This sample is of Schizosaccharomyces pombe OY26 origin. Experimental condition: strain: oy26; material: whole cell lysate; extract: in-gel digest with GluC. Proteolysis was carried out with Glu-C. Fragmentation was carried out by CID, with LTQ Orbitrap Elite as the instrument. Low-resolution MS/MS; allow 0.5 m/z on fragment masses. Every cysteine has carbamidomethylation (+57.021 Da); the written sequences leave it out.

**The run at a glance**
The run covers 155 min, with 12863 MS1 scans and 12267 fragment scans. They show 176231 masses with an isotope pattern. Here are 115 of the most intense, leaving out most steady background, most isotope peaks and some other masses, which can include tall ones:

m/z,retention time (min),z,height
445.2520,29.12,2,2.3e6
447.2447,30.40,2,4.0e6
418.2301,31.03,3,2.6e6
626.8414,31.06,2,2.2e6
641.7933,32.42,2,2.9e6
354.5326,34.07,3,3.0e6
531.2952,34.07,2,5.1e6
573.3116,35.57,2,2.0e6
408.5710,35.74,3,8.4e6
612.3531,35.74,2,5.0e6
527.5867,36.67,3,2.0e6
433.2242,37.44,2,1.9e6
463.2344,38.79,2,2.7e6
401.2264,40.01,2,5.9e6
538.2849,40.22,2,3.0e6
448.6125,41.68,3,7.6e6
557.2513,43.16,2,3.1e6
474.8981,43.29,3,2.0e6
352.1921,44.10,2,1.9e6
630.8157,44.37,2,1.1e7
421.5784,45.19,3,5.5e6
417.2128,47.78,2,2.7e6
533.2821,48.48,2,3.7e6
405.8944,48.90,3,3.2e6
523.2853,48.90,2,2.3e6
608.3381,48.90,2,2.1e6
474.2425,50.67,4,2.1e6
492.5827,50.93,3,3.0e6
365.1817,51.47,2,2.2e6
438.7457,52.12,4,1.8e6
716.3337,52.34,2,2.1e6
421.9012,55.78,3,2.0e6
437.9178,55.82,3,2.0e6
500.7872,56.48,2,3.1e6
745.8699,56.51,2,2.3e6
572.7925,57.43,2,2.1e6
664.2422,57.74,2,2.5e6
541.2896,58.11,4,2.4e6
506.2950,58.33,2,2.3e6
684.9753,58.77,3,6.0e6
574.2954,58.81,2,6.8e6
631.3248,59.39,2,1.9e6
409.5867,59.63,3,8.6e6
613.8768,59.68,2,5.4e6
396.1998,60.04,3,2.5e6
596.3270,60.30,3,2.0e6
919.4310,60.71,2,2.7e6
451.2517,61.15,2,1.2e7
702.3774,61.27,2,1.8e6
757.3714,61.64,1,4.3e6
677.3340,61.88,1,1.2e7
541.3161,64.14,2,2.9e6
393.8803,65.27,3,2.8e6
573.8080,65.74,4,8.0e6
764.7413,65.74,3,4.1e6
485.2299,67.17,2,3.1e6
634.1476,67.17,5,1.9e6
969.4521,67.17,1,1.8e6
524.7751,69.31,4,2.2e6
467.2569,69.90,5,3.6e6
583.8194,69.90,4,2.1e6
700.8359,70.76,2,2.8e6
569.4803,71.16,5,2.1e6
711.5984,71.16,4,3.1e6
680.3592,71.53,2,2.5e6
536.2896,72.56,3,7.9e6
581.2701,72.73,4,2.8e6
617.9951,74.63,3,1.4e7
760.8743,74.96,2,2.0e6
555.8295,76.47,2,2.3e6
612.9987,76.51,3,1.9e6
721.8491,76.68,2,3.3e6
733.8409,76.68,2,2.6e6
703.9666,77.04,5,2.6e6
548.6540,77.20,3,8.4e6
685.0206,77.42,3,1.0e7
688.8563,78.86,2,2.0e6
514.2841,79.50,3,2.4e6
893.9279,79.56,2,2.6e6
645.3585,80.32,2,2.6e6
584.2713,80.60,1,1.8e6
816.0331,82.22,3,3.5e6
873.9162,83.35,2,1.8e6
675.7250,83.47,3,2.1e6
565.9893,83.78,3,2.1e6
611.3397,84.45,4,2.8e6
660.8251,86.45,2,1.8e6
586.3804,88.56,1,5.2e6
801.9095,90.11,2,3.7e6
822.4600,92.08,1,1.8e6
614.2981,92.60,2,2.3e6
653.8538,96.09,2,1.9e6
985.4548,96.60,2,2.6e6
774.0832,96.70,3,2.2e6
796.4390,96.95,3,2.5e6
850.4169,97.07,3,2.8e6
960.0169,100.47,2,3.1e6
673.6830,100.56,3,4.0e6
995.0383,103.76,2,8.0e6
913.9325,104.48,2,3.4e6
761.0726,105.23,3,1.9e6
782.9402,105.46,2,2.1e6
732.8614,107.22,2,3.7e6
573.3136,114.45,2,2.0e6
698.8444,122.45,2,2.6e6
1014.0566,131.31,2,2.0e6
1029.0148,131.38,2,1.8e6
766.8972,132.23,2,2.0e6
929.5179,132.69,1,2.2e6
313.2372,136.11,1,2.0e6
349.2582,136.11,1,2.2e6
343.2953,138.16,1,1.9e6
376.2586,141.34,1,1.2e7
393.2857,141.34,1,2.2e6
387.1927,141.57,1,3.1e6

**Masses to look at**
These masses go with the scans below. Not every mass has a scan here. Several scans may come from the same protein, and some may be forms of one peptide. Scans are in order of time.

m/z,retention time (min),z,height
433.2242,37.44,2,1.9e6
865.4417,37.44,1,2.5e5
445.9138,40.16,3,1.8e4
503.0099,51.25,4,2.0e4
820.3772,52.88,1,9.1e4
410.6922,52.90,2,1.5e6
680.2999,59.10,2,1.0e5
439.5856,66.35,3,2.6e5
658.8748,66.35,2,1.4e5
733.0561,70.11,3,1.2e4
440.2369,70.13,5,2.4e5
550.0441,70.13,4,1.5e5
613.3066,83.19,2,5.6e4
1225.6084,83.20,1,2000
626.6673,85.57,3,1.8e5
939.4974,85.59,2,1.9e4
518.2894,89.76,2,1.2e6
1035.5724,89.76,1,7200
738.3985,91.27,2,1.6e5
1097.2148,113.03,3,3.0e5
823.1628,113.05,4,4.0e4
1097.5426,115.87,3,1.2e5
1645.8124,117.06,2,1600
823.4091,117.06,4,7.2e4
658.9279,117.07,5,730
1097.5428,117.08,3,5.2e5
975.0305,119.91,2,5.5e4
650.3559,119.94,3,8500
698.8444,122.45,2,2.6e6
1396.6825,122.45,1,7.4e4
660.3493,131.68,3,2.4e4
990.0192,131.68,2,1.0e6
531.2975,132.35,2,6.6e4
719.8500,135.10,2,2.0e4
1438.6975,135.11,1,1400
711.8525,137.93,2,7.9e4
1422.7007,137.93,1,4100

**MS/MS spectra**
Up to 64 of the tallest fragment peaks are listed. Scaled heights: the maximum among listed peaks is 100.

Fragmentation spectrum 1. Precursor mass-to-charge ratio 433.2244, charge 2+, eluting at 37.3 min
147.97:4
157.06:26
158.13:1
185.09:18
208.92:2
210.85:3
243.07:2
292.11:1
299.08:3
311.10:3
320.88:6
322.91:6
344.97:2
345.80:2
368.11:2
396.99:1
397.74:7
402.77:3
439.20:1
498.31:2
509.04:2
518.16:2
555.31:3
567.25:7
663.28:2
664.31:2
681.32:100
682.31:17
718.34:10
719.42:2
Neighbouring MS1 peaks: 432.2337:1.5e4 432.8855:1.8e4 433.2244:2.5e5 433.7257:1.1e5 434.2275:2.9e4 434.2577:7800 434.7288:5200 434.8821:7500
Assignments:
ion	m/z
y1 +E	147.97
y2 +Y	311.10
y3 +G	368.11
y5 +KA	567.25
y6 +N	681.32
y7++ +I	397.74
b2 +AI	185.09
b3 +N	299.08
b5 +KA	498.31
b6 +G	555.31
b7 +Y	718.34
y6-H2O	663.28
a2	157.06
y6 isotope	682.31
b7 isotope	719.42
Proposed sequence: AINKAGYE
Confidence in the match: 0.99
Alternative assignments: none in contention
Source protein: Enolase 1-1 (eno101, P40370)

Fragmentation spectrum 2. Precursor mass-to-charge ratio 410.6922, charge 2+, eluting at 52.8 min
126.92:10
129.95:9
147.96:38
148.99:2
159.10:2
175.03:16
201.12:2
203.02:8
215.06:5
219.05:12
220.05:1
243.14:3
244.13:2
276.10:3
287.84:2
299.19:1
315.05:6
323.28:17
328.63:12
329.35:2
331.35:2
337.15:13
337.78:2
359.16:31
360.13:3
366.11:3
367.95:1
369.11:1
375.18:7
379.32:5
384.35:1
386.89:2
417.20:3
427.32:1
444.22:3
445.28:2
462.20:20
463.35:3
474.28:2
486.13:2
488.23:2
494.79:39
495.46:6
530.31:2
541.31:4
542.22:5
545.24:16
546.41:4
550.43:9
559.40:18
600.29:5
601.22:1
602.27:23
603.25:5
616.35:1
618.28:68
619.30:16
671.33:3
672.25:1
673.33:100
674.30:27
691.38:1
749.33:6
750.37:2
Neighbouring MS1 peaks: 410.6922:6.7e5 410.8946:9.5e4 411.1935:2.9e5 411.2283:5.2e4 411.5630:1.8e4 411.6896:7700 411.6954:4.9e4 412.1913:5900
Assignments:
ion	m/z
y1 +E	147.96
y2 +A	219.05
y3 +G	276.10
y4 +W	462.20
y5 +R	618.28
y6 +M	749.33
y6++	375.18
b2 +AM	203.02
b3 +R	359.16
b4 +W	545.24
b5 +G	602.27
b6 +A	673.33
b6++	337.15
y1-H2O	129.95
y2-H2O	201.12
y4-H2O	444.22
y5-H2O	600.29
a2	175.03
b3 isotope	360.13
y4 isotope	463.35
b4 isotope	546.41
b5 isotope	603.25
y5 isotope	619.30
b6 isotope	674.30
y6 isotope	750.37
Proposed sequence: AMRWGAE
Confidence in the match: 0.99
Alternative assignments: none in contention
Source protein: Enolase 1-1 (eno101, P40370)

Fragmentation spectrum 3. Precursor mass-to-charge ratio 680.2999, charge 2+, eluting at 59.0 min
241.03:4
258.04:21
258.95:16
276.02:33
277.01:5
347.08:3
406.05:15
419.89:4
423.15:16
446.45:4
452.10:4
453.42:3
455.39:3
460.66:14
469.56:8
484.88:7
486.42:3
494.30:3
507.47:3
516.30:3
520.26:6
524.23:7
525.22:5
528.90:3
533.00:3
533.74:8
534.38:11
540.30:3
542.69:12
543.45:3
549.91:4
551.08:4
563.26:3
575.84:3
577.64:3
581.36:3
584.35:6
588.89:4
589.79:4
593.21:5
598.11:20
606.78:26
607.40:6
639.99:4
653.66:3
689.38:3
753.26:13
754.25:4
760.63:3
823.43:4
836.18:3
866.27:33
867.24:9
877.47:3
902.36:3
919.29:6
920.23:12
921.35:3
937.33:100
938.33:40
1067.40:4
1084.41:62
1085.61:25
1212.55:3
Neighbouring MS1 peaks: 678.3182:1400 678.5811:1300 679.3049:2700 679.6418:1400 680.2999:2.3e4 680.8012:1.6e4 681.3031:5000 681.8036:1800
Assignments:
ion	m/z
y2 +QE	276.02
y3 +F	423.15
y4 +A	494.30
y5 +L	607.40
b6	524.23
b9 +GGD	753.26
b10 +L	866.27
b11 +A	937.33
b12 +F	1084.41
b12++	542.69
b13 +Q	1212.55
b13++	606.78
y2-H2O	258.04
y3-NH3	406.05
b7-H2O	563.26
b11-H2O	919.29
b11-NH3	920.23
b12-NH3	1067.40
b12-H2O++	533.74
b9 isotope	754.25
b10 isotope	867.24
b11-NH3 isotope	921.35
b11 isotope	938.33
b12 isotope	1085.61
Proposed sequence: NGGSHAGGDLAFQE
Confidence in the match: 0.99
Alternative assignments: none in contention
Source protein: Enolase 1-1 (eno101, P40370)

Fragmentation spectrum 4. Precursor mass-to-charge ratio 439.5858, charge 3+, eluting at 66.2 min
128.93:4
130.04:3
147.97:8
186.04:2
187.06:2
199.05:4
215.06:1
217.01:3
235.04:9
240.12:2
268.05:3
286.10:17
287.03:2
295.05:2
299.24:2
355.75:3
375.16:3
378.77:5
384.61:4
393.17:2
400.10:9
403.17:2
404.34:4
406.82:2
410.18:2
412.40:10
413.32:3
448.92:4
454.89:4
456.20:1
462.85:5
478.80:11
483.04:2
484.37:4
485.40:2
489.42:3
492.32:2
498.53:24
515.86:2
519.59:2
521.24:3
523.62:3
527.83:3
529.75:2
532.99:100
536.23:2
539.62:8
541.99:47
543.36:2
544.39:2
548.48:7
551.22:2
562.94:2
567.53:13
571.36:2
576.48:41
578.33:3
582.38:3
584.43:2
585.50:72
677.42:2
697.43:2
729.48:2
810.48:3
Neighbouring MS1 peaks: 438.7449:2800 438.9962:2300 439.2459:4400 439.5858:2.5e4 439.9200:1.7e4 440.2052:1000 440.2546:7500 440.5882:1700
Assignments:
ion	m/z
y1 +E	147.97
y2 +S	235.04
b2 +GK	186.04
b9++	462.85
b10++ +A	498.53
b11++ +S	541.99
b12++ +S	585.50
y4-H2O	375.16
b11-H2O++	532.99
b12-H2O++	576.48
Proposed sequence: GKIKIGLDVASSE
Confidence in the match: 0.99
Alternative assignments: none in contention
Source protein: Enolase 1-1 (eno101, P40370)

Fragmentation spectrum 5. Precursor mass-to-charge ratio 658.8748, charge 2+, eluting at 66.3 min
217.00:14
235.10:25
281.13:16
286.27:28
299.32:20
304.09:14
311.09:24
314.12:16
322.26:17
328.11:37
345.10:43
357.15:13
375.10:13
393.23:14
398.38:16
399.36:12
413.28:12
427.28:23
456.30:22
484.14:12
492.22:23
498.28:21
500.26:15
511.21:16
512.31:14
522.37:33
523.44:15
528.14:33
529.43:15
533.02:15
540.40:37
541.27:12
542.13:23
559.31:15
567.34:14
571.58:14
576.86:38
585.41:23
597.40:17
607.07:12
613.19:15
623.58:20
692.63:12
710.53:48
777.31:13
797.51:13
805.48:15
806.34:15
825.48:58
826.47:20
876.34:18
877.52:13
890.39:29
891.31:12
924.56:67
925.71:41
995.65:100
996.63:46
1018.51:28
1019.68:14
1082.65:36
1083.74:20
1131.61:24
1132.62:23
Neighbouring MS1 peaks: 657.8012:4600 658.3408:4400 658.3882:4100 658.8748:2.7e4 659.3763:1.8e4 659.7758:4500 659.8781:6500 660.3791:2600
Assignments:
ion	m/z
y2 +SE	235.10
y3 +S	322.26
y4 +A	393.23
y5 +V	492.22
y8 +GLD	777.31
y9 +I	890.39
y10 +K	1018.51
y11 +I	1131.61
b4	427.28
b5 +I	540.40
b6 +G	597.40
b7 +L	710.53
b8 +D	825.48
b9 +V	924.56
b10 +A	995.65
b11 +S	1082.65
y3-H2O	304.09
y4-H2O	375.10
b3-H2O	281.13
b5-H2O	522.37
a8	797.51
b3 or b6++	299.32
b5 isotope	541.27
b8 isotope	826.47
y9 isotope	891.31
b9 isotope	925.71
b10 isotope	996.63
y10 isotope	1019.68
b11 isotope	1083.74
Proposed sequence: GKIKIGLDVASSE
Confidence in the match: 0.99
Alternative assignments: none in contention
Source protein: Enolase 1-1 (eno101, P40370)

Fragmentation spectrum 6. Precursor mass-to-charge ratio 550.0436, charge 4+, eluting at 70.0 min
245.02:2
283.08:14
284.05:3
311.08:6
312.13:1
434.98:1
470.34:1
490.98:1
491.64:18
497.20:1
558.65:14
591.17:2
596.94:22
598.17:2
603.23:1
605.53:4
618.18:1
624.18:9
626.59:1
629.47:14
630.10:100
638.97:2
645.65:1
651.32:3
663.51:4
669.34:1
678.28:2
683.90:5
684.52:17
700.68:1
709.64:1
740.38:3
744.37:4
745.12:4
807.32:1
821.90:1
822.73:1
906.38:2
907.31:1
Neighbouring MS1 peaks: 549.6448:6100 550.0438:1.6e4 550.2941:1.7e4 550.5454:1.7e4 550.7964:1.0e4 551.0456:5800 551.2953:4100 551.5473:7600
Assignments:
ion	m/z
y2 +PE	245.02
y7	740.38
y9++ +IK	491.64
y11++ +LD	605.53
y13++ +YD	744.37
y15+++ +GK	558.65
y17+++ +VD	630.10
b2 +FY	311.08
y6-H2O	651.32
a2	283.08
y16+++ or y11-NH3++	596.94
b18+++ or y18+++	684.52
Proposed sequence: FYVDGKYDLDIKAAKPKPE
Confidence in the match: 0.99
Alternative assignments: none in contention
Source protein: Enolase 1-1 (eno101, P40370)

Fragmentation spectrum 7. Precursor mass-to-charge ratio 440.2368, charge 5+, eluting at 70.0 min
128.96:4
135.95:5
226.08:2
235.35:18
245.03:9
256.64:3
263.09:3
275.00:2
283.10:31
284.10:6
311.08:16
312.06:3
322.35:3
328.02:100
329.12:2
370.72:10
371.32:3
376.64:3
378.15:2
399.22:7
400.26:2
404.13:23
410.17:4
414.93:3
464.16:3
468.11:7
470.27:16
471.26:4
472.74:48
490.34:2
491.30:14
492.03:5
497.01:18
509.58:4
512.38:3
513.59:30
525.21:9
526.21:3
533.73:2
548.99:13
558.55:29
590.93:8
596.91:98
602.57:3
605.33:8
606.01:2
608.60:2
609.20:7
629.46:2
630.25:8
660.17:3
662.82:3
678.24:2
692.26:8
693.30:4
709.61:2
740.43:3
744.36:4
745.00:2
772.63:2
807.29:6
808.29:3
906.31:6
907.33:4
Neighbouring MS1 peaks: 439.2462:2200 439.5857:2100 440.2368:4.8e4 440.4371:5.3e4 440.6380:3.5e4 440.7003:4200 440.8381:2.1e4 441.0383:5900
Same neutral mass as scan 6, at another charge and at about the same time. The peaks in common include that scan's b2, y2, y7, y9++, y11++, y13++ and y15+++.
Assignments:
ion	m/z
y2 +PE	245.03
y4 +PK	470.27
y7 +AAK	740.43
y7++	370.72
y9++ +IK	491.30
y9+++	328.02
y10++ +D	548.99
y11++ +L	605.33
y11+++	404.13
y12++ +D	662.82
y13++ +Y	744.36
y15+++ +GK	558.55
y16+++ +D	596.91
b2 +FY	311.08
b3 +V	410.17
b4 +D	525.21
b6-H2O	692.26
a2	283.10
y13+++ or a4	497.01
immonium Y	135.95
y4 isotope	471.26
b4 isotope	526.21
Proposed sequence: FYVDGKYDLDIKAAKPKPE
Confidence in the match: 0.99
Alternative assignments: none in contention
Source protein: Enolase 1-1 (eno101, P40370)

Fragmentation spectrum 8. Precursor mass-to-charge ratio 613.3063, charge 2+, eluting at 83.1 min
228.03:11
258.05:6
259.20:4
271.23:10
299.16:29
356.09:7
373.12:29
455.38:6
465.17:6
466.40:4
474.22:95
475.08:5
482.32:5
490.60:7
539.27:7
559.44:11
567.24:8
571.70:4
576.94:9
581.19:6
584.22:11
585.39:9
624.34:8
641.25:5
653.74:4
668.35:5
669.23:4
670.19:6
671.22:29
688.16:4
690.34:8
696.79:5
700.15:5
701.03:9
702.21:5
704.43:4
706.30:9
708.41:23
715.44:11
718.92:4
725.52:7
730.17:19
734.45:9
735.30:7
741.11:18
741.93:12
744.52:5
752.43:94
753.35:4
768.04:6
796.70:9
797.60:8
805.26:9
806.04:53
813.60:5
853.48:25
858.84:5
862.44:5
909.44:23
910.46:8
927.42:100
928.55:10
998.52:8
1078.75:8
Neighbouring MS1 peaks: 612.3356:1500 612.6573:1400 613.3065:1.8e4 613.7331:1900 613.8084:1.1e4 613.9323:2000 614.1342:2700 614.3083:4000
Assignments:
ion	m/z
y3 +PQE	373.12
y4 +T	474.22
y6 +LQ	715.44
y8 +PD	927.42
y9 +A	998.52
b3 +GGI	228.03
b4 +A	299.16
b7 +PDL	624.34
b8 +Q	752.43
b9 +T	853.48
y2-H2O	258.05
y3-NH3	356.09
y5-H2O	584.22
y8-H2O	909.44
b8-H2O	734.45
a4	271.23
y4 isotope	475.08
b8 isotope	753.35
y8-H2O isotope	910.46
y8 isotope	928.55
Proposed sequence: GGIAPDLQTPQE
Confidence in the match: 0.99
Alternative assignments: none in contention
Source protein: Enolase 1-1 (eno101, P40370)

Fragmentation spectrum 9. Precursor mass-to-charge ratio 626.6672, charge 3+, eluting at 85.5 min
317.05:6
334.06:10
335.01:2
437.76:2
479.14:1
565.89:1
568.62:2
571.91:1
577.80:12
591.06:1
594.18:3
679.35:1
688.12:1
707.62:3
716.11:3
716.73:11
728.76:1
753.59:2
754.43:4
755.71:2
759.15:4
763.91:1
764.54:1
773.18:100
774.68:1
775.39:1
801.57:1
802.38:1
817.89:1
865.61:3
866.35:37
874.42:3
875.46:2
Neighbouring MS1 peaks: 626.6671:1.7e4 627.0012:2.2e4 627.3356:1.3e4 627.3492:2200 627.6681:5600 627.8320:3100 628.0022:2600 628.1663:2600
Assignments:
ion	m/z
y2 +WE	334.06
b8	874.42
b8++	437.76
b12++	594.18
b15++ +STG	716.73
b16++ +I	773.18
b17++ +W	866.35
b17+++	577.80
b15-H2O++	707.62
b8 isotope	875.46
Proposed sequence: [Delta:H(2)C(2)]-TGIHRAIVPSGASTGIWE
Confidence in the match: 0.35
Alternative assignments: none in contention
Source protein: Enolase 1-1 (eno101, P40370), if the peptide is right

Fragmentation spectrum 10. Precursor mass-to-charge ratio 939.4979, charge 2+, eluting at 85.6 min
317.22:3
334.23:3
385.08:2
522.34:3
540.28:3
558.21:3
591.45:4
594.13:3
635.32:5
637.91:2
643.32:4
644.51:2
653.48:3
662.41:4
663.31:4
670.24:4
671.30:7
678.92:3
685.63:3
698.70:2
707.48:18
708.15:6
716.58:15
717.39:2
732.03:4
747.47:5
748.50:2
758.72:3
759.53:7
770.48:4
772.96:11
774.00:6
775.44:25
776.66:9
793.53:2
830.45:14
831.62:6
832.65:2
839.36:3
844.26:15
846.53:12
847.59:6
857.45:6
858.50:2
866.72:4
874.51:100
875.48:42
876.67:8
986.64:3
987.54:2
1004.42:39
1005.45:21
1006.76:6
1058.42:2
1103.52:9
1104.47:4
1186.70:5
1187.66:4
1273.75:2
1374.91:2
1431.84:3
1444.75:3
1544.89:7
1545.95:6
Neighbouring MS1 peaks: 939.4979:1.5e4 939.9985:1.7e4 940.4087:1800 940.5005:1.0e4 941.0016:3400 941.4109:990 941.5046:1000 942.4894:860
Assignments:
ion	m/z
y2 +WE	334.23
y10	1004.42
y11 +V	1103.52
b5	591.45
b6 +A	662.41
b7 +I	775.44
b8 +V	874.51
b12	1186.70
b13 +S	1273.75
b15 +TG	1431.84
b15++	716.58
b16 +I	1544.89
b16++	772.96
b8-NH3	857.45
b15-H2O++	707.48
a7	747.47
a8	846.53
b8-NH3 isotope	858.50
b8 isotope	875.48
y10 isotope	1005.45
y11 isotope	1104.47
b12 isotope	1187.66
b16 isotope	1545.95
Proposed sequence: [Delta:H(2)C(2)]-TGIHRAIVPSGASTGIWE
Confidence in the match: 0.85
Alternative assignments: none in contention
Source protein: Enolase 1-1 (eno101, P40370)

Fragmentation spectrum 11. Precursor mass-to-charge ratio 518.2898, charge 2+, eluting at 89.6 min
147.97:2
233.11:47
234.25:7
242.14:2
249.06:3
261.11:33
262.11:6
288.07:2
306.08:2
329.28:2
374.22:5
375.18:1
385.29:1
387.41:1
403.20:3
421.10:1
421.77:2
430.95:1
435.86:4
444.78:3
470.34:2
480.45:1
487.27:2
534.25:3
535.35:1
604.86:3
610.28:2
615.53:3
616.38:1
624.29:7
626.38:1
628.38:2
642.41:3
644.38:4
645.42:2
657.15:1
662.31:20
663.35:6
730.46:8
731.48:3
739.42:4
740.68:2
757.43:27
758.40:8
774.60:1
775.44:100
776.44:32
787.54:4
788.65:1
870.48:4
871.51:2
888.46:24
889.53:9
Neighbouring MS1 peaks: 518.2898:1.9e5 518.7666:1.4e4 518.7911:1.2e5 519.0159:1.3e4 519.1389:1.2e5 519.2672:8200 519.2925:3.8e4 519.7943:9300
Assignments:
ion	m/z
y1 +E	147.97
y2 +T	249.06
y3 +G	306.08
y5 +LD	534.25
y6 +K	662.31
y7 +L	775.44
b2 +FL	261.11
b3 +L	374.22
b5 +KL	615.53
b6 +D	730.46
b7 +G	787.54
y3-H2O	288.07
y4-H2O	403.20
y6-H2O	644.38
y7-H2O	757.43
a2	233.11
y8 or b8	888.46
b3 isotope	375.18
y5 isotope	535.35
b5 isotope	616.38
y6-H2O isotope	645.42
y6 isotope	663.35
b6 isotope	731.48
y7 isotope	776.44
b7 isotope	788.65
Proposed sequence: FLLKLDGTE
Confidence in the match: 0.99
Alternative assignments: none in contention
Source protein: Enolase 1-1 (eno101, P40370)

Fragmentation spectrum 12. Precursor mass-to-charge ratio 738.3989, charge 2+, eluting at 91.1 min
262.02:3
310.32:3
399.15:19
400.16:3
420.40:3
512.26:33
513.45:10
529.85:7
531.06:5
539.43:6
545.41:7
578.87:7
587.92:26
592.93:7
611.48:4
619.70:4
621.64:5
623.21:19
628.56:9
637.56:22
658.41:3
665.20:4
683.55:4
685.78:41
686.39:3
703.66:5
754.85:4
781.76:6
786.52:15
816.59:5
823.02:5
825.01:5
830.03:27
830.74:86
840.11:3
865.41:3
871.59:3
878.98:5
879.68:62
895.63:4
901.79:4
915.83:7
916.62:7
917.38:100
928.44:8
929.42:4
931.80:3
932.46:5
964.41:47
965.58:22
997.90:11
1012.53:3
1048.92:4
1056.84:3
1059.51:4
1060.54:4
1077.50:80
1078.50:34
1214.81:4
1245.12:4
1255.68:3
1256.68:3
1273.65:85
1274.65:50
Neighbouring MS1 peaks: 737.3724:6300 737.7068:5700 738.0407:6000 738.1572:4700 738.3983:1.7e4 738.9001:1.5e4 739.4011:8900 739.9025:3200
Assignments:
ion	m/z
y4	399.15
y5 +L	512.26
y9	928.44
b2 +NF	262.02
b8	865.41
b9 +V	964.41
b10 +L	1077.50
b11++ +P	587.92
b12 +V	1273.65
b12++	637.56
b13++ +P	685.78
b10-H2O	1059.51
b12-H2O	1255.68
y4 isotope	400.16
y5 isotope	513.45
y9 isotope	929.42
b9 isotope	965.58
b10 isotope	1078.50
b12 isotope	1274.65
Proposed sequence: NFGTKGPYVLPVPS
Confidence in the match: 0.99
Alternative assignments: none in contention
Source protein: Enolase 1-1 (eno101, P40370)

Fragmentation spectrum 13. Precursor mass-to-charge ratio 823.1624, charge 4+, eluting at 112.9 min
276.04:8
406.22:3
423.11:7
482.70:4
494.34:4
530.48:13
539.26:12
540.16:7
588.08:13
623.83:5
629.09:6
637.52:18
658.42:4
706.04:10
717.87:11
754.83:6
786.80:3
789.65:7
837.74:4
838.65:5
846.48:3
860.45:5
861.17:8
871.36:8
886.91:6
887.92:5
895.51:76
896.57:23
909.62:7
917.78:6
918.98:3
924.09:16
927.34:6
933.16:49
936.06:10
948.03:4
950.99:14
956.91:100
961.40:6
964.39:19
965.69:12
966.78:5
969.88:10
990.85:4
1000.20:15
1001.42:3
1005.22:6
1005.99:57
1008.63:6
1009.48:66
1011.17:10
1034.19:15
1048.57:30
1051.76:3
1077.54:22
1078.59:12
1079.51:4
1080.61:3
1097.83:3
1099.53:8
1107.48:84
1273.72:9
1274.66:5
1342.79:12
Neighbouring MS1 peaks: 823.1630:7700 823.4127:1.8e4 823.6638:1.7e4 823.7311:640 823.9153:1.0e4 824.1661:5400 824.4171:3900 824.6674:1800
Compared with scan 12, the neutral mass is about 1813.84 Da heavier. The peaks in common include scan 12's b9, b10, b11++, b12 and b12++.
Assignments:
ion	m/z
y2 +QE	276.04
y3 +F	423.11
y4 +A	494.34
y22++	1107.48
b9	964.39
b9++	482.70
b10 +L	1077.54
b10++	539.26
b11++ +P	588.08
b12 +V	1273.72
b12++	637.52
b17++	909.62
b20++ +LNG	1051.76
b27+++	895.51
b28+++ +L	933.16
b30+++ +AF	1005.99
b31+++ +Q	1048.57
y3-NH3	406.22
b29+++ or b18-H2O++	956.91
b10 isotope	1078.59
b12 isotope	1274.66
Proposed sequence: NFGTKGPYVLPVPSFNVLNGGSHAGGDLAFQE
Confidence in the match: 0.99
Alternative assignments: none in contention
Source protein: Enolase 1-1 (eno101, P40370)

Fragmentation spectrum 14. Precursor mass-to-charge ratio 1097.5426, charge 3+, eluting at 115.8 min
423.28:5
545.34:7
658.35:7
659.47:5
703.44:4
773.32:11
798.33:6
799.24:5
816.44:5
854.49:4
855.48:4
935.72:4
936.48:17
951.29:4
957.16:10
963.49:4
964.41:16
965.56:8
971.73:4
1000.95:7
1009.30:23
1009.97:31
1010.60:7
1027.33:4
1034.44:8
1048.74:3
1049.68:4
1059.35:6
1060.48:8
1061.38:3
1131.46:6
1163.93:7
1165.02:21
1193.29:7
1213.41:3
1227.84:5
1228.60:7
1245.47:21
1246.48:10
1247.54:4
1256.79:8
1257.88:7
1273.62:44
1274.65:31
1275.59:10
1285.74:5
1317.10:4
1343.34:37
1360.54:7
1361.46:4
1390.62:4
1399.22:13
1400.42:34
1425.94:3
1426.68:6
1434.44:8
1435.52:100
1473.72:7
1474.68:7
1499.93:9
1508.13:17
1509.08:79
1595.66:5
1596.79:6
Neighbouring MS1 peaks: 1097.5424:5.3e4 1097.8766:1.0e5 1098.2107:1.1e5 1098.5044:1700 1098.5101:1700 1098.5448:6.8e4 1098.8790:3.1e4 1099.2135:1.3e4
Relative to scan 13, this peptide measures about 0.99 Da heavier. Shared peaks include scan 13's b9, b12 and y3.
Assignments:
ion	m/z
y3 +FQE	423.28
y11	1131.46
y13 +GG	1245.47
y14 +N[Deamidated]	1360.54
y15 +L	1473.72
y20++	1009.30
y23++ +LPV	1163.93
b9	964.41
b12 +LPV	1273.62
b28++	1399.22
b29++ +A	1434.44
b30++ +F	1508.13
b10-NH3	1060.48
a9	936.48
b18-H2O++ or b29+++	957.16
b9 isotope	965.56
b10-NH3 isotope	1061.38
y13 isotope	1246.48
b12 isotope	1274.65
y14 isotope	1361.46
y15 isotope	1474.68
Proposed sequence: NFGTKGPYVLPVPSFNVLN[Deamidated]GGSHAGGDLAFQE
Confidence in the match: 0.85
Alternative assignments: none in contention
Source protein: Enolase 1-1 (eno101, P40370)

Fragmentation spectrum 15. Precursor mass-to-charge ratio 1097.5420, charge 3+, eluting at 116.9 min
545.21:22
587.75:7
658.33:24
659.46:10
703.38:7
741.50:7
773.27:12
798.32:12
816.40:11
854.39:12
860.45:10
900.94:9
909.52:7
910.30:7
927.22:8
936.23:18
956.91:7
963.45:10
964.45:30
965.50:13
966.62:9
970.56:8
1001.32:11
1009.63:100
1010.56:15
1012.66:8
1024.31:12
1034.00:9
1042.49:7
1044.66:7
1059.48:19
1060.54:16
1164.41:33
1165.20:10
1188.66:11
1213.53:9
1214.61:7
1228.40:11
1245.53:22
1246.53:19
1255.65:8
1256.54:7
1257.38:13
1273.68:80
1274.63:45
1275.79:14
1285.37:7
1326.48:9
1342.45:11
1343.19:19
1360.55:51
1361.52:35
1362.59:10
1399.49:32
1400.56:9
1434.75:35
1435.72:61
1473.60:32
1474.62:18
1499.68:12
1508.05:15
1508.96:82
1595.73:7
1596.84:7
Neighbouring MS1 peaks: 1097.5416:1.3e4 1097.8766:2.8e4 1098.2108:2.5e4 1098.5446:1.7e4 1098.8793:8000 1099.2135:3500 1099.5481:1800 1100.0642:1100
The same precursor as scan 14. Shared peaks include scan 14's b12, b28++, b29++, y13, y14, y15, y20++ and y23++.
Assignments:
ion	m/z
y12	1188.66
y13 +G	1245.53
y14 +N[Deamidated]	1360.55
y15 +L	1473.60
y20++	1009.63
y23++ +LPV	1164.41
y24++ +V	1213.53
b9	964.45
b11++ +LP	587.75
b12 +V	1273.68
b17++	909.52
b24++	1228.40
b26++ +GG	1285.37
b28++ +DL	1399.49
b29++ +A	1434.75
b12-H2O	1255.65
b17-NH3++ or b17-H2O++	900.94
y14-H2O or b27++	1342.45
b9 isotope	965.50
y13 isotope	1246.53
b12 isotope	1274.63
y14 isotope	1361.52
y15 isotope	1474.62
Proposed sequence: NFGTKGPYVLPVPSFNVLN[Deamidated]GGSHAGGDLAFQE
Confidence in the match: 0.98
Alternative assignments: none in contention
Source protein: Enolase 1-1 (eno101, P40370)

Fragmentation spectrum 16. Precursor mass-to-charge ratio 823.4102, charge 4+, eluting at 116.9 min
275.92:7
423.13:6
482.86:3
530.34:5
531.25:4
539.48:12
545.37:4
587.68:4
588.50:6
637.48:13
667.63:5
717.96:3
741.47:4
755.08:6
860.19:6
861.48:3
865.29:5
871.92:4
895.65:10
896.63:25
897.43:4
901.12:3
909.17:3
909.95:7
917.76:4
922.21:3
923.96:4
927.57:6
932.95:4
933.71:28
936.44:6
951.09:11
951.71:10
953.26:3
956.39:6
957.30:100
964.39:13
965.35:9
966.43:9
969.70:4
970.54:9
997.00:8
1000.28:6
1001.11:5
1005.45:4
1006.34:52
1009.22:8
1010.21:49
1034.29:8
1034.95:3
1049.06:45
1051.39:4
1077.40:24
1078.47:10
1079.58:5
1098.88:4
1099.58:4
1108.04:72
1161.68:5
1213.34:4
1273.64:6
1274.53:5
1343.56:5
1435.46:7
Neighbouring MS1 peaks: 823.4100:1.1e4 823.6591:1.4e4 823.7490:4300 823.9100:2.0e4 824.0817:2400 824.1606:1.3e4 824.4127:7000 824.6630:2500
Assignments:
ion	m/z
y2 +QE	275.92
y3 +F	423.13
y20++	1009.22
y26++	1343.56
b8	865.29
b9 +V	964.39
b9++	482.86
b10 +L	1077.40
b10++	539.48
b11++ +P	587.68
b12 +V	1273.64
b12++	637.48
b17++	909.95
b27+++	895.65
y19-H2O++ or y28-H2O+++	951.71
b18-H2O++ or b29+++	957.30
b9 isotope	965.35
b10 isotope	1078.47
b12 isotope	1274.53
Proposed sequence: NFGTKGPYVLPVPSFN[Deamidated]VLNGGSHAGGDLAFQE
Confidence in the match: 0.35
Alternative assignments: NFGTKGPYVLPVPSFNVLN[Deamidated]GGSHAGGDLAFQE, 0.25
The site of the modification is ambiguous.
Source protein: Enolase 1-1 (eno101, P40370), if the peptide is right

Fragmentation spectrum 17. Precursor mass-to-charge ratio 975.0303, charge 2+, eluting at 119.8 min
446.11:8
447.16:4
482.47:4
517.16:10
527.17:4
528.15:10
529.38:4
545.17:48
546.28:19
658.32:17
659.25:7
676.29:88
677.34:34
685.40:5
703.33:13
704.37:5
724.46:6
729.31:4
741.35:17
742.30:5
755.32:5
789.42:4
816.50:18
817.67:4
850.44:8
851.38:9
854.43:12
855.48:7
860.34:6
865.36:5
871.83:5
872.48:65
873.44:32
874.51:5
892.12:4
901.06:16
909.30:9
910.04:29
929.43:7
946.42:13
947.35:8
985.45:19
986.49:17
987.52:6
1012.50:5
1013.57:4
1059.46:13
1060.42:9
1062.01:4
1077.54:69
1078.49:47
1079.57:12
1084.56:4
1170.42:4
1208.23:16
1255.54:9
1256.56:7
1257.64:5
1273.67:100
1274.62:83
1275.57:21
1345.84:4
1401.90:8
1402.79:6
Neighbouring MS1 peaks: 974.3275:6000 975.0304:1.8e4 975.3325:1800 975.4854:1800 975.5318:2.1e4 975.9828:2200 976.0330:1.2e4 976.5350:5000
Against scan 12, the neutral mass is about 473.26 Da heavier. Shared peaks include that scan's b8, b10 and b12. Moved by the same mass: that scan's y4 to 872.48 (y8 here), y5 to 985.45 (y9 here), y9 to 1401.90 (y13 here).
Assignments:
ion	m/z
y6	676.29
y8 +PV	872.48
y9 +L	985.45
y10 +V	1084.56
y13 +GPY	1401.90
b8	865.36
b10 +VL	1077.54
b12 +PV	1273.67
y6-H2O	658.32
y8-H2O	854.43
b7-NH3	685.40
b9-H2O	946.42
b10-H2O	1059.46
y6 isotope	677.34
y8 isotope	873.44
b9-H2O isotope	947.35
b10-H2O isotope	1060.42
b10 isotope	1078.49
b12 isotope	1274.62
y13 isotope	1402.79
Proposed sequence: NFGTKGPYVLPVPSFNVL
Confidence in the match: 0.99
Alternative assignments: none in contention
Source protein: Enolase 1-1 (eno101, P40370)

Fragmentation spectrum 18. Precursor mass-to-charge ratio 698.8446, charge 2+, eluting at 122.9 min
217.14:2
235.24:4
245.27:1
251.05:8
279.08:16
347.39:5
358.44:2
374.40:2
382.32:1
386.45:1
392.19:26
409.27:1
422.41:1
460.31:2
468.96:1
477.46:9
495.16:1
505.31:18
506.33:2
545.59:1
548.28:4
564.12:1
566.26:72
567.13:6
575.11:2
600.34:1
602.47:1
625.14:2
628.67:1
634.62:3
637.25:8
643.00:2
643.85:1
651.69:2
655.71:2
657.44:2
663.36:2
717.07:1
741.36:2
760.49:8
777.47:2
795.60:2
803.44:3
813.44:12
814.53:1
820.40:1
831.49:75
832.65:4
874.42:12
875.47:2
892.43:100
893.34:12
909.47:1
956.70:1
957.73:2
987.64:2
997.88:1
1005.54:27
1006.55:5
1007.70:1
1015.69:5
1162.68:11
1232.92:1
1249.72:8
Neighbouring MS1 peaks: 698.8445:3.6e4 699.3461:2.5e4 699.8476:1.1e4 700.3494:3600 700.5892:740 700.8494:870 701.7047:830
Assignments:
ion	m/z
y2 +SE	235.24
y5 +PSF	566.26
y6 +A	637.25
y9 +PTG	892.43
y10 +L	1005.54
b2 +FM	279.08
b3 +I	392.19
b4 +L	505.31
b7 +PTG	760.49
b8 +A	831.49
b10 +PS	1015.69
b11 +F	1162.68
y5-H2O	548.28
y9-H2O	874.42
b8-H2O	813.44
a2	251.05
a4	477.46
a8	803.44
b4 isotope	506.33
y5 isotope	567.13
b8-H2O isotope	814.53
b8 isotope	832.65
y9-H2O isotope	875.47
y9 isotope	893.34
y10 isotope	1006.55
Proposed sequence: FMILPTGAPSFSE
Confidence in the match: 0.99
Alternative assignments: none in contention
Source protein: Enolase 1-1 (eno101, P40370)

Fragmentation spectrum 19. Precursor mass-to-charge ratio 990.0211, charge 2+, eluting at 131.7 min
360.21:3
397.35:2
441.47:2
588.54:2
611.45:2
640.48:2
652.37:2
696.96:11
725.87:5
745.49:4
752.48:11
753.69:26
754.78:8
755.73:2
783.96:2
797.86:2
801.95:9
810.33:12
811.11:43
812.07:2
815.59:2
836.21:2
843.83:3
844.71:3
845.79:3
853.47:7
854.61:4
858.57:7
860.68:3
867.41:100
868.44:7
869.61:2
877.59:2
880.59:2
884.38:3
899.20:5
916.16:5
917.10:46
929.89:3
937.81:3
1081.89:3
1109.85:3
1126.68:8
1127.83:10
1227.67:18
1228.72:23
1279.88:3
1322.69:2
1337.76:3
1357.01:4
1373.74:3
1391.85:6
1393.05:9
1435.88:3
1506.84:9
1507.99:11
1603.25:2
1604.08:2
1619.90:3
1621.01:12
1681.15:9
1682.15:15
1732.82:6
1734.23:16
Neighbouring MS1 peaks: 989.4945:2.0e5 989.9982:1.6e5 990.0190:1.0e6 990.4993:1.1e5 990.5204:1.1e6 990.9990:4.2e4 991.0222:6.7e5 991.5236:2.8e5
Compared with scan 8, this peptide measures about 753.43 Da heavier. Shared peaks include that scan's b8 and b9. Shifted by that mass: that scan's y3 to 1126.68 (y10 here), y4 to 1227.67 (y11 here).
Assignments:
ion	m/z
y3 +IVE	360.21
y10	1126.68
y11 +T	1227.67
b8	752.48
b9 +T	853.47
b14	1391.85
b15 +D	1506.84
b16 +L	1619.90
y12-H2O	1337.76
b14-H2O	1373.74
b9 isotope	854.61
Proposed sequence: GGIAPDLQTPQEALDLIVE
Confidence in the match: 0.90
Alternative assignments: none in contention
Source protein: Enolase 1-1 (eno101, P40370)

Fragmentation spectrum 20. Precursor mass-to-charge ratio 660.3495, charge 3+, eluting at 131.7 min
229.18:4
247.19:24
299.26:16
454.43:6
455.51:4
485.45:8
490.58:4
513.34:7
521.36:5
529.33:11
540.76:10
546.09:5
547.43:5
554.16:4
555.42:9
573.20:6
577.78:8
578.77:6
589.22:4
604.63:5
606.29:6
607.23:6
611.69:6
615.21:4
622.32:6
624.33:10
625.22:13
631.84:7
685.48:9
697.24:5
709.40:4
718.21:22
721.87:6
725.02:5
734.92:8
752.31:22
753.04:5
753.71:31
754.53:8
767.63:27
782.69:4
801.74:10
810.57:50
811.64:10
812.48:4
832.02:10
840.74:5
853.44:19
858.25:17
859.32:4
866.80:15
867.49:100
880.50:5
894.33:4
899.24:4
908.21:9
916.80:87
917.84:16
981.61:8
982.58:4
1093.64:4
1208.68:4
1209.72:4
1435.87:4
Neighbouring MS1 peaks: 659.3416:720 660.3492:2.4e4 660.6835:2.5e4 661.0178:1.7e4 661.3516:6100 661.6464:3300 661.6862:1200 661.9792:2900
Compared with scan 8, this peptide measures about 753.43 Da heavier. Recurring here: that scan's b4, b7, b8 and b9.
Assignments:
ion	m/z
y2 +VE	247.19
b4	299.26
b7 +PDL	624.33
b8 +Q	752.31
b9 +T	853.44
b15++	753.71
b16++ +L	810.57
b17++ +I	866.80
b18++ +V	916.80
y2-H2O	229.18
b7-H2O	606.29
b16-H2O++	801.74
b17-H2O++	858.25
Proposed sequence: GGIAPDLQTPQEALDLIVE
Confidence in the match: 0.90
Alternative assignments: none in contention
Source protein: Enolase 1-1 (eno101, P40370)

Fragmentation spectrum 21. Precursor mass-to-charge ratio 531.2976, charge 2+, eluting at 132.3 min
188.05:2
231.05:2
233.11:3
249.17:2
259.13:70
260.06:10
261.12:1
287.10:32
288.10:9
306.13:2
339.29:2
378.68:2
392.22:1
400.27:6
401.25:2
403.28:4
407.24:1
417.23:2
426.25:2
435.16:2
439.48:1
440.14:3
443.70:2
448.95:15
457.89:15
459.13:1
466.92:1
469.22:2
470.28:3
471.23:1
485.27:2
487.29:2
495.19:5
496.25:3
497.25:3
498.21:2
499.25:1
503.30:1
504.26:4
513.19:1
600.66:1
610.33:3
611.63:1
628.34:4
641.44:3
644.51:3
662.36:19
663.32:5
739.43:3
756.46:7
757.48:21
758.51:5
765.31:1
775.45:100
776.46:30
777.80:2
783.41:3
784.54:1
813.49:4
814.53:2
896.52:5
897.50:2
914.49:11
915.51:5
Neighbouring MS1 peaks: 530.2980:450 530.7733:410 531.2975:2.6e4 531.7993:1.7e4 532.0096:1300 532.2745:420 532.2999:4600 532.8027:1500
Against scan 11, the neutral mass is about 26.02 Da heavier. The peaks in common include scan 11's y2, y3, y6 and y7. Moved by the same mass: that scan's b2 to 287.10, b3 to 400.27, b5 to 641.44, b6 to 756.46, b7 to 813.49.
Assignments:
ion	m/z
y2 +TE	249.17
y3 +G	306.13
y6 +KLD	662.36
y7 +L	775.45
b2 +[Delta:H(2)C(2)]-FL	287.10
b3 +L	400.27
b5 +KL	641.44
b6 +D	756.46
b7 +G	813.49
b8 +T	914.49
b8++	457.89
y2-H2O	231.05
y4-H2O	403.28
y7-H2O	757.48
b6-NH3	739.43
b8-H2O	896.52
b8-H2O++	448.95
a2	259.13
b3 isotope	401.25
y6 isotope	663.32
y7-H2O isotope	758.51
y7 isotope	776.46
b7 isotope	814.53
b8 isotope	915.51
Proposed sequence: [Delta:H(2)C(2)]-FLLKLDGTE
Confidence in the match: 0.80
Alternative assignments: none in contention
Source protein: Enolase 1-1 (eno101, P40370), if the peptide is right

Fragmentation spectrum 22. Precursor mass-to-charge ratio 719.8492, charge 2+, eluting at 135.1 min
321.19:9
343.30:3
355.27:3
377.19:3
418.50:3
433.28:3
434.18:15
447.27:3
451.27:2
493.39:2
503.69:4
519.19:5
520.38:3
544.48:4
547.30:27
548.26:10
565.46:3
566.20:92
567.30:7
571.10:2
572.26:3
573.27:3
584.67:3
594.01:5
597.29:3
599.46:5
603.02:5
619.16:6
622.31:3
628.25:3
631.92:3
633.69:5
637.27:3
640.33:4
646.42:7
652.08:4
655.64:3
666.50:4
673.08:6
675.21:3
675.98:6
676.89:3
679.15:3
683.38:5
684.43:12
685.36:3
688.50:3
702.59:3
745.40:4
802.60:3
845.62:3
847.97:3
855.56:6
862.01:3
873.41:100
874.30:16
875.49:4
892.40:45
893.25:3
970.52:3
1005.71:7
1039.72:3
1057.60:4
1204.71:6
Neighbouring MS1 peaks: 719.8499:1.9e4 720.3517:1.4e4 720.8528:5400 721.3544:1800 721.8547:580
Against scan 18, the neutral mass is about 42.01 Da heavier. Recurring here: scan 18's y5, y6 and y9. Shifted by that mass: that scan's b2 to 321.19, b3 to 434.18, b4 to 547.30, b8 to 873.41, b10 to 1057.60.
Assignments:
ion	m/z
y5	566.20
y6 +A	637.27
y9 +PTG	892.40
b2 +[Delta:H(2)C(2)]-FM[Oxidation]	321.19
b3 +I	434.18
b4 +L	547.30
b6 +PT	745.40
b8 +GA	873.41
b9 +P	970.52
b10 +S	1057.60
b11 +F	1204.71
y4-H2O	451.27
y5 isotope	567.30
b8 isotope	874.30
y9 isotope	893.25
Proposed sequence: [Delta:H(2)C(2)]-FM[Oxidation]ILPTGAPSFSE
Confidence in the match: 0.90
Alternative assignments: none in contention
Source protein: Enolase 1-1 (eno101, P40370)

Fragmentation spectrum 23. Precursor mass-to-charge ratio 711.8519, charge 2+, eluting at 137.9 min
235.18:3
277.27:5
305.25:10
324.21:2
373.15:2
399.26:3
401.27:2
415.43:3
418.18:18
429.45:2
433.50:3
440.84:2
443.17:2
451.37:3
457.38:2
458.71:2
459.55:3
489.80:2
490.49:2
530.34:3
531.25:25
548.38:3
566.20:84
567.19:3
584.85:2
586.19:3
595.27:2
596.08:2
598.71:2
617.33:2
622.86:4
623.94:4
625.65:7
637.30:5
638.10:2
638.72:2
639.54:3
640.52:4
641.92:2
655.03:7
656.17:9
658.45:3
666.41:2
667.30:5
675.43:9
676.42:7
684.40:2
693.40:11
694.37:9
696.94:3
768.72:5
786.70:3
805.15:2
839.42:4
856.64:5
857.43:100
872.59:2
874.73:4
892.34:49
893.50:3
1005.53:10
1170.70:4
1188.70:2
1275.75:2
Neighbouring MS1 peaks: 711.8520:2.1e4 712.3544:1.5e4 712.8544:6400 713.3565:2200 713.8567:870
Compared with scan 22, the neutral mass is about 15.99 Da lighter. Recurring here: scan 22's y5, y6 and y9. Moved by the same mass: scan 22's b2 to 305.25, b3 to 418.18, b4 to 531.25, b8 to 857.43, b11 to 1188.70.
Assignments:
ion	m/z
y2 +SE	235.18
y5 +PSF	566.20
y6 +A	637.30
y9 +PTG	892.34
y10 +L	1005.53
b2 +[Delta:H(2)C(2)]-FM	305.25
b3 +I	418.18
b4 +L	531.25
b8	857.43
b11 +PSF	1188.70
b12 +S	1275.75
b8-H2O	839.42
y5 isotope	567.19
y6 isotope	638.10
y9 isotope	893.50
Proposed sequence: [Delta:H(2)C(2)]-FMILPTGAPSFSE
Confidence in the match: 0.85
Alternative assignments: none in contention
Source protein: Enolase 1-1 (eno101, P40370)

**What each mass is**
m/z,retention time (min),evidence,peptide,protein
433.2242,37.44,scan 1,AINKAGYE,eno101
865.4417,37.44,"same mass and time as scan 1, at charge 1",AINKAGYE,eno101
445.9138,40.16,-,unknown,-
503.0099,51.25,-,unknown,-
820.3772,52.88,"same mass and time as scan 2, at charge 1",AMRWGAE,eno101
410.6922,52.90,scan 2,AMRWGAE,eno101
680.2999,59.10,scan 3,NGGSHAGGDLAFQE,eno101
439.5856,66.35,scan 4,GKIKIGLDVASSE,eno101
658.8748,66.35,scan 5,GKIKIGLDVASSE,eno101
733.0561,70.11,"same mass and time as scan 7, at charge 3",FYVDGKYDLDIKAAKPKPE,eno101
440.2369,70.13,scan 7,FYVDGKYDLDIKAAKPKPE,eno101
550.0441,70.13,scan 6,FYVDGKYDLDIKAAKPKPE,eno101
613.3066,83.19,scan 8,GGIAPDLQTPQE,eno101
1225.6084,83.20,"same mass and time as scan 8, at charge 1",GGIAPDLQTPQE,eno101
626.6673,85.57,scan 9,[Delta:H(2)C(2)]-TGIHRAIVPSGASTGIWE (only a guess),"eno101, if the peptide is right"
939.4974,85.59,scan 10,[Delta:H(2)C(2)]-TGIHRAIVPSGASTGIWE,eno101
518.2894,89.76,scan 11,FLLKLDGTE,eno101
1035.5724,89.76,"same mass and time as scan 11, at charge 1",FLLKLDGTE,eno101
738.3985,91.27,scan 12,NFGTKGPYVLPVPS,eno101
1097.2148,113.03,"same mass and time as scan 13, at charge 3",NFGTKGPYVLPVPSFNVLNGGSHAGGDLAFQE,eno101
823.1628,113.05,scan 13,NFGTKGPYVLPVPSFNVLNGGSHAGGDLAFQE,eno101
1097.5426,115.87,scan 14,NFGTKGPYVLPVPSFNVLN[Deamidated]GGSHAGGDLAFQE,eno101
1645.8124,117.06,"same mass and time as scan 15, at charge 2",NFGTKGPYVLPVPSFNVLN[Deamidated]GGSHAGGDLAFQE,eno101
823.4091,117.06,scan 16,NFGTKGPYVLPVPSFN[Deamidated]VLNGGSHAGGDLAFQE (only a guess),"eno101, if the peptide is right"
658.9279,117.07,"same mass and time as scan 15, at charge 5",NFGTKGPYVLPVPSFNVLN[Deamidated]GGSHAGGDLAFQE,eno101
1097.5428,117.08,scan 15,NFGTKGPYVLPVPSFNVLN[Deamidated]GGSHAGGDLAFQE,eno101
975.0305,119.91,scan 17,NFGTKGPYVLPVPSFNVL,eno101
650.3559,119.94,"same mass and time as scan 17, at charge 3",NFGTKGPYVLPVPSFNVL,eno101
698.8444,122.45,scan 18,FMILPTGAPSFSE,eno101
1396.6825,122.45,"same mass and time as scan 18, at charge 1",FMILPTGAPSFSE,eno101
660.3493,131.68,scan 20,GGIAPDLQTPQEALDLIVE,eno101
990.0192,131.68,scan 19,GGIAPDLQTPQEALDLIVE,eno101
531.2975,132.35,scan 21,[Delta:H(2)C(2)]-FLLKLDGTE (uncertain),"eno101, if the peptide is right"
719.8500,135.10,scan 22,[Delta:H(2)C(2)]-FM[Oxidation]ILPTGAPSFSE,eno101
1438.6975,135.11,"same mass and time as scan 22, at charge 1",[Delta:H(2)C(2)]-FM[Oxidation]ILPTGAPSFSE,eno101
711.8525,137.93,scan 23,[Delta:H(2)C(2)]-FMILPTGAPSFSE,eno101
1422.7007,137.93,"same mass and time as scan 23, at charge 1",[Delta:H(2)C(2)]-FMILPTGAPSFSE,eno101

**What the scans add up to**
- Scans 1, 2, 3, 4, 5, 6, 7, 8, 10, 11, 12, 13, 14, 15, 17, 18, 19, 20, 22 and 23: 13 peptides of Enolase 1-1 (eno101, P40370). These scans cover residues 28-45, 93-101, 137-188 and 212-270 of its 439 residues. Scans 9, 16 and 21 may belong here too.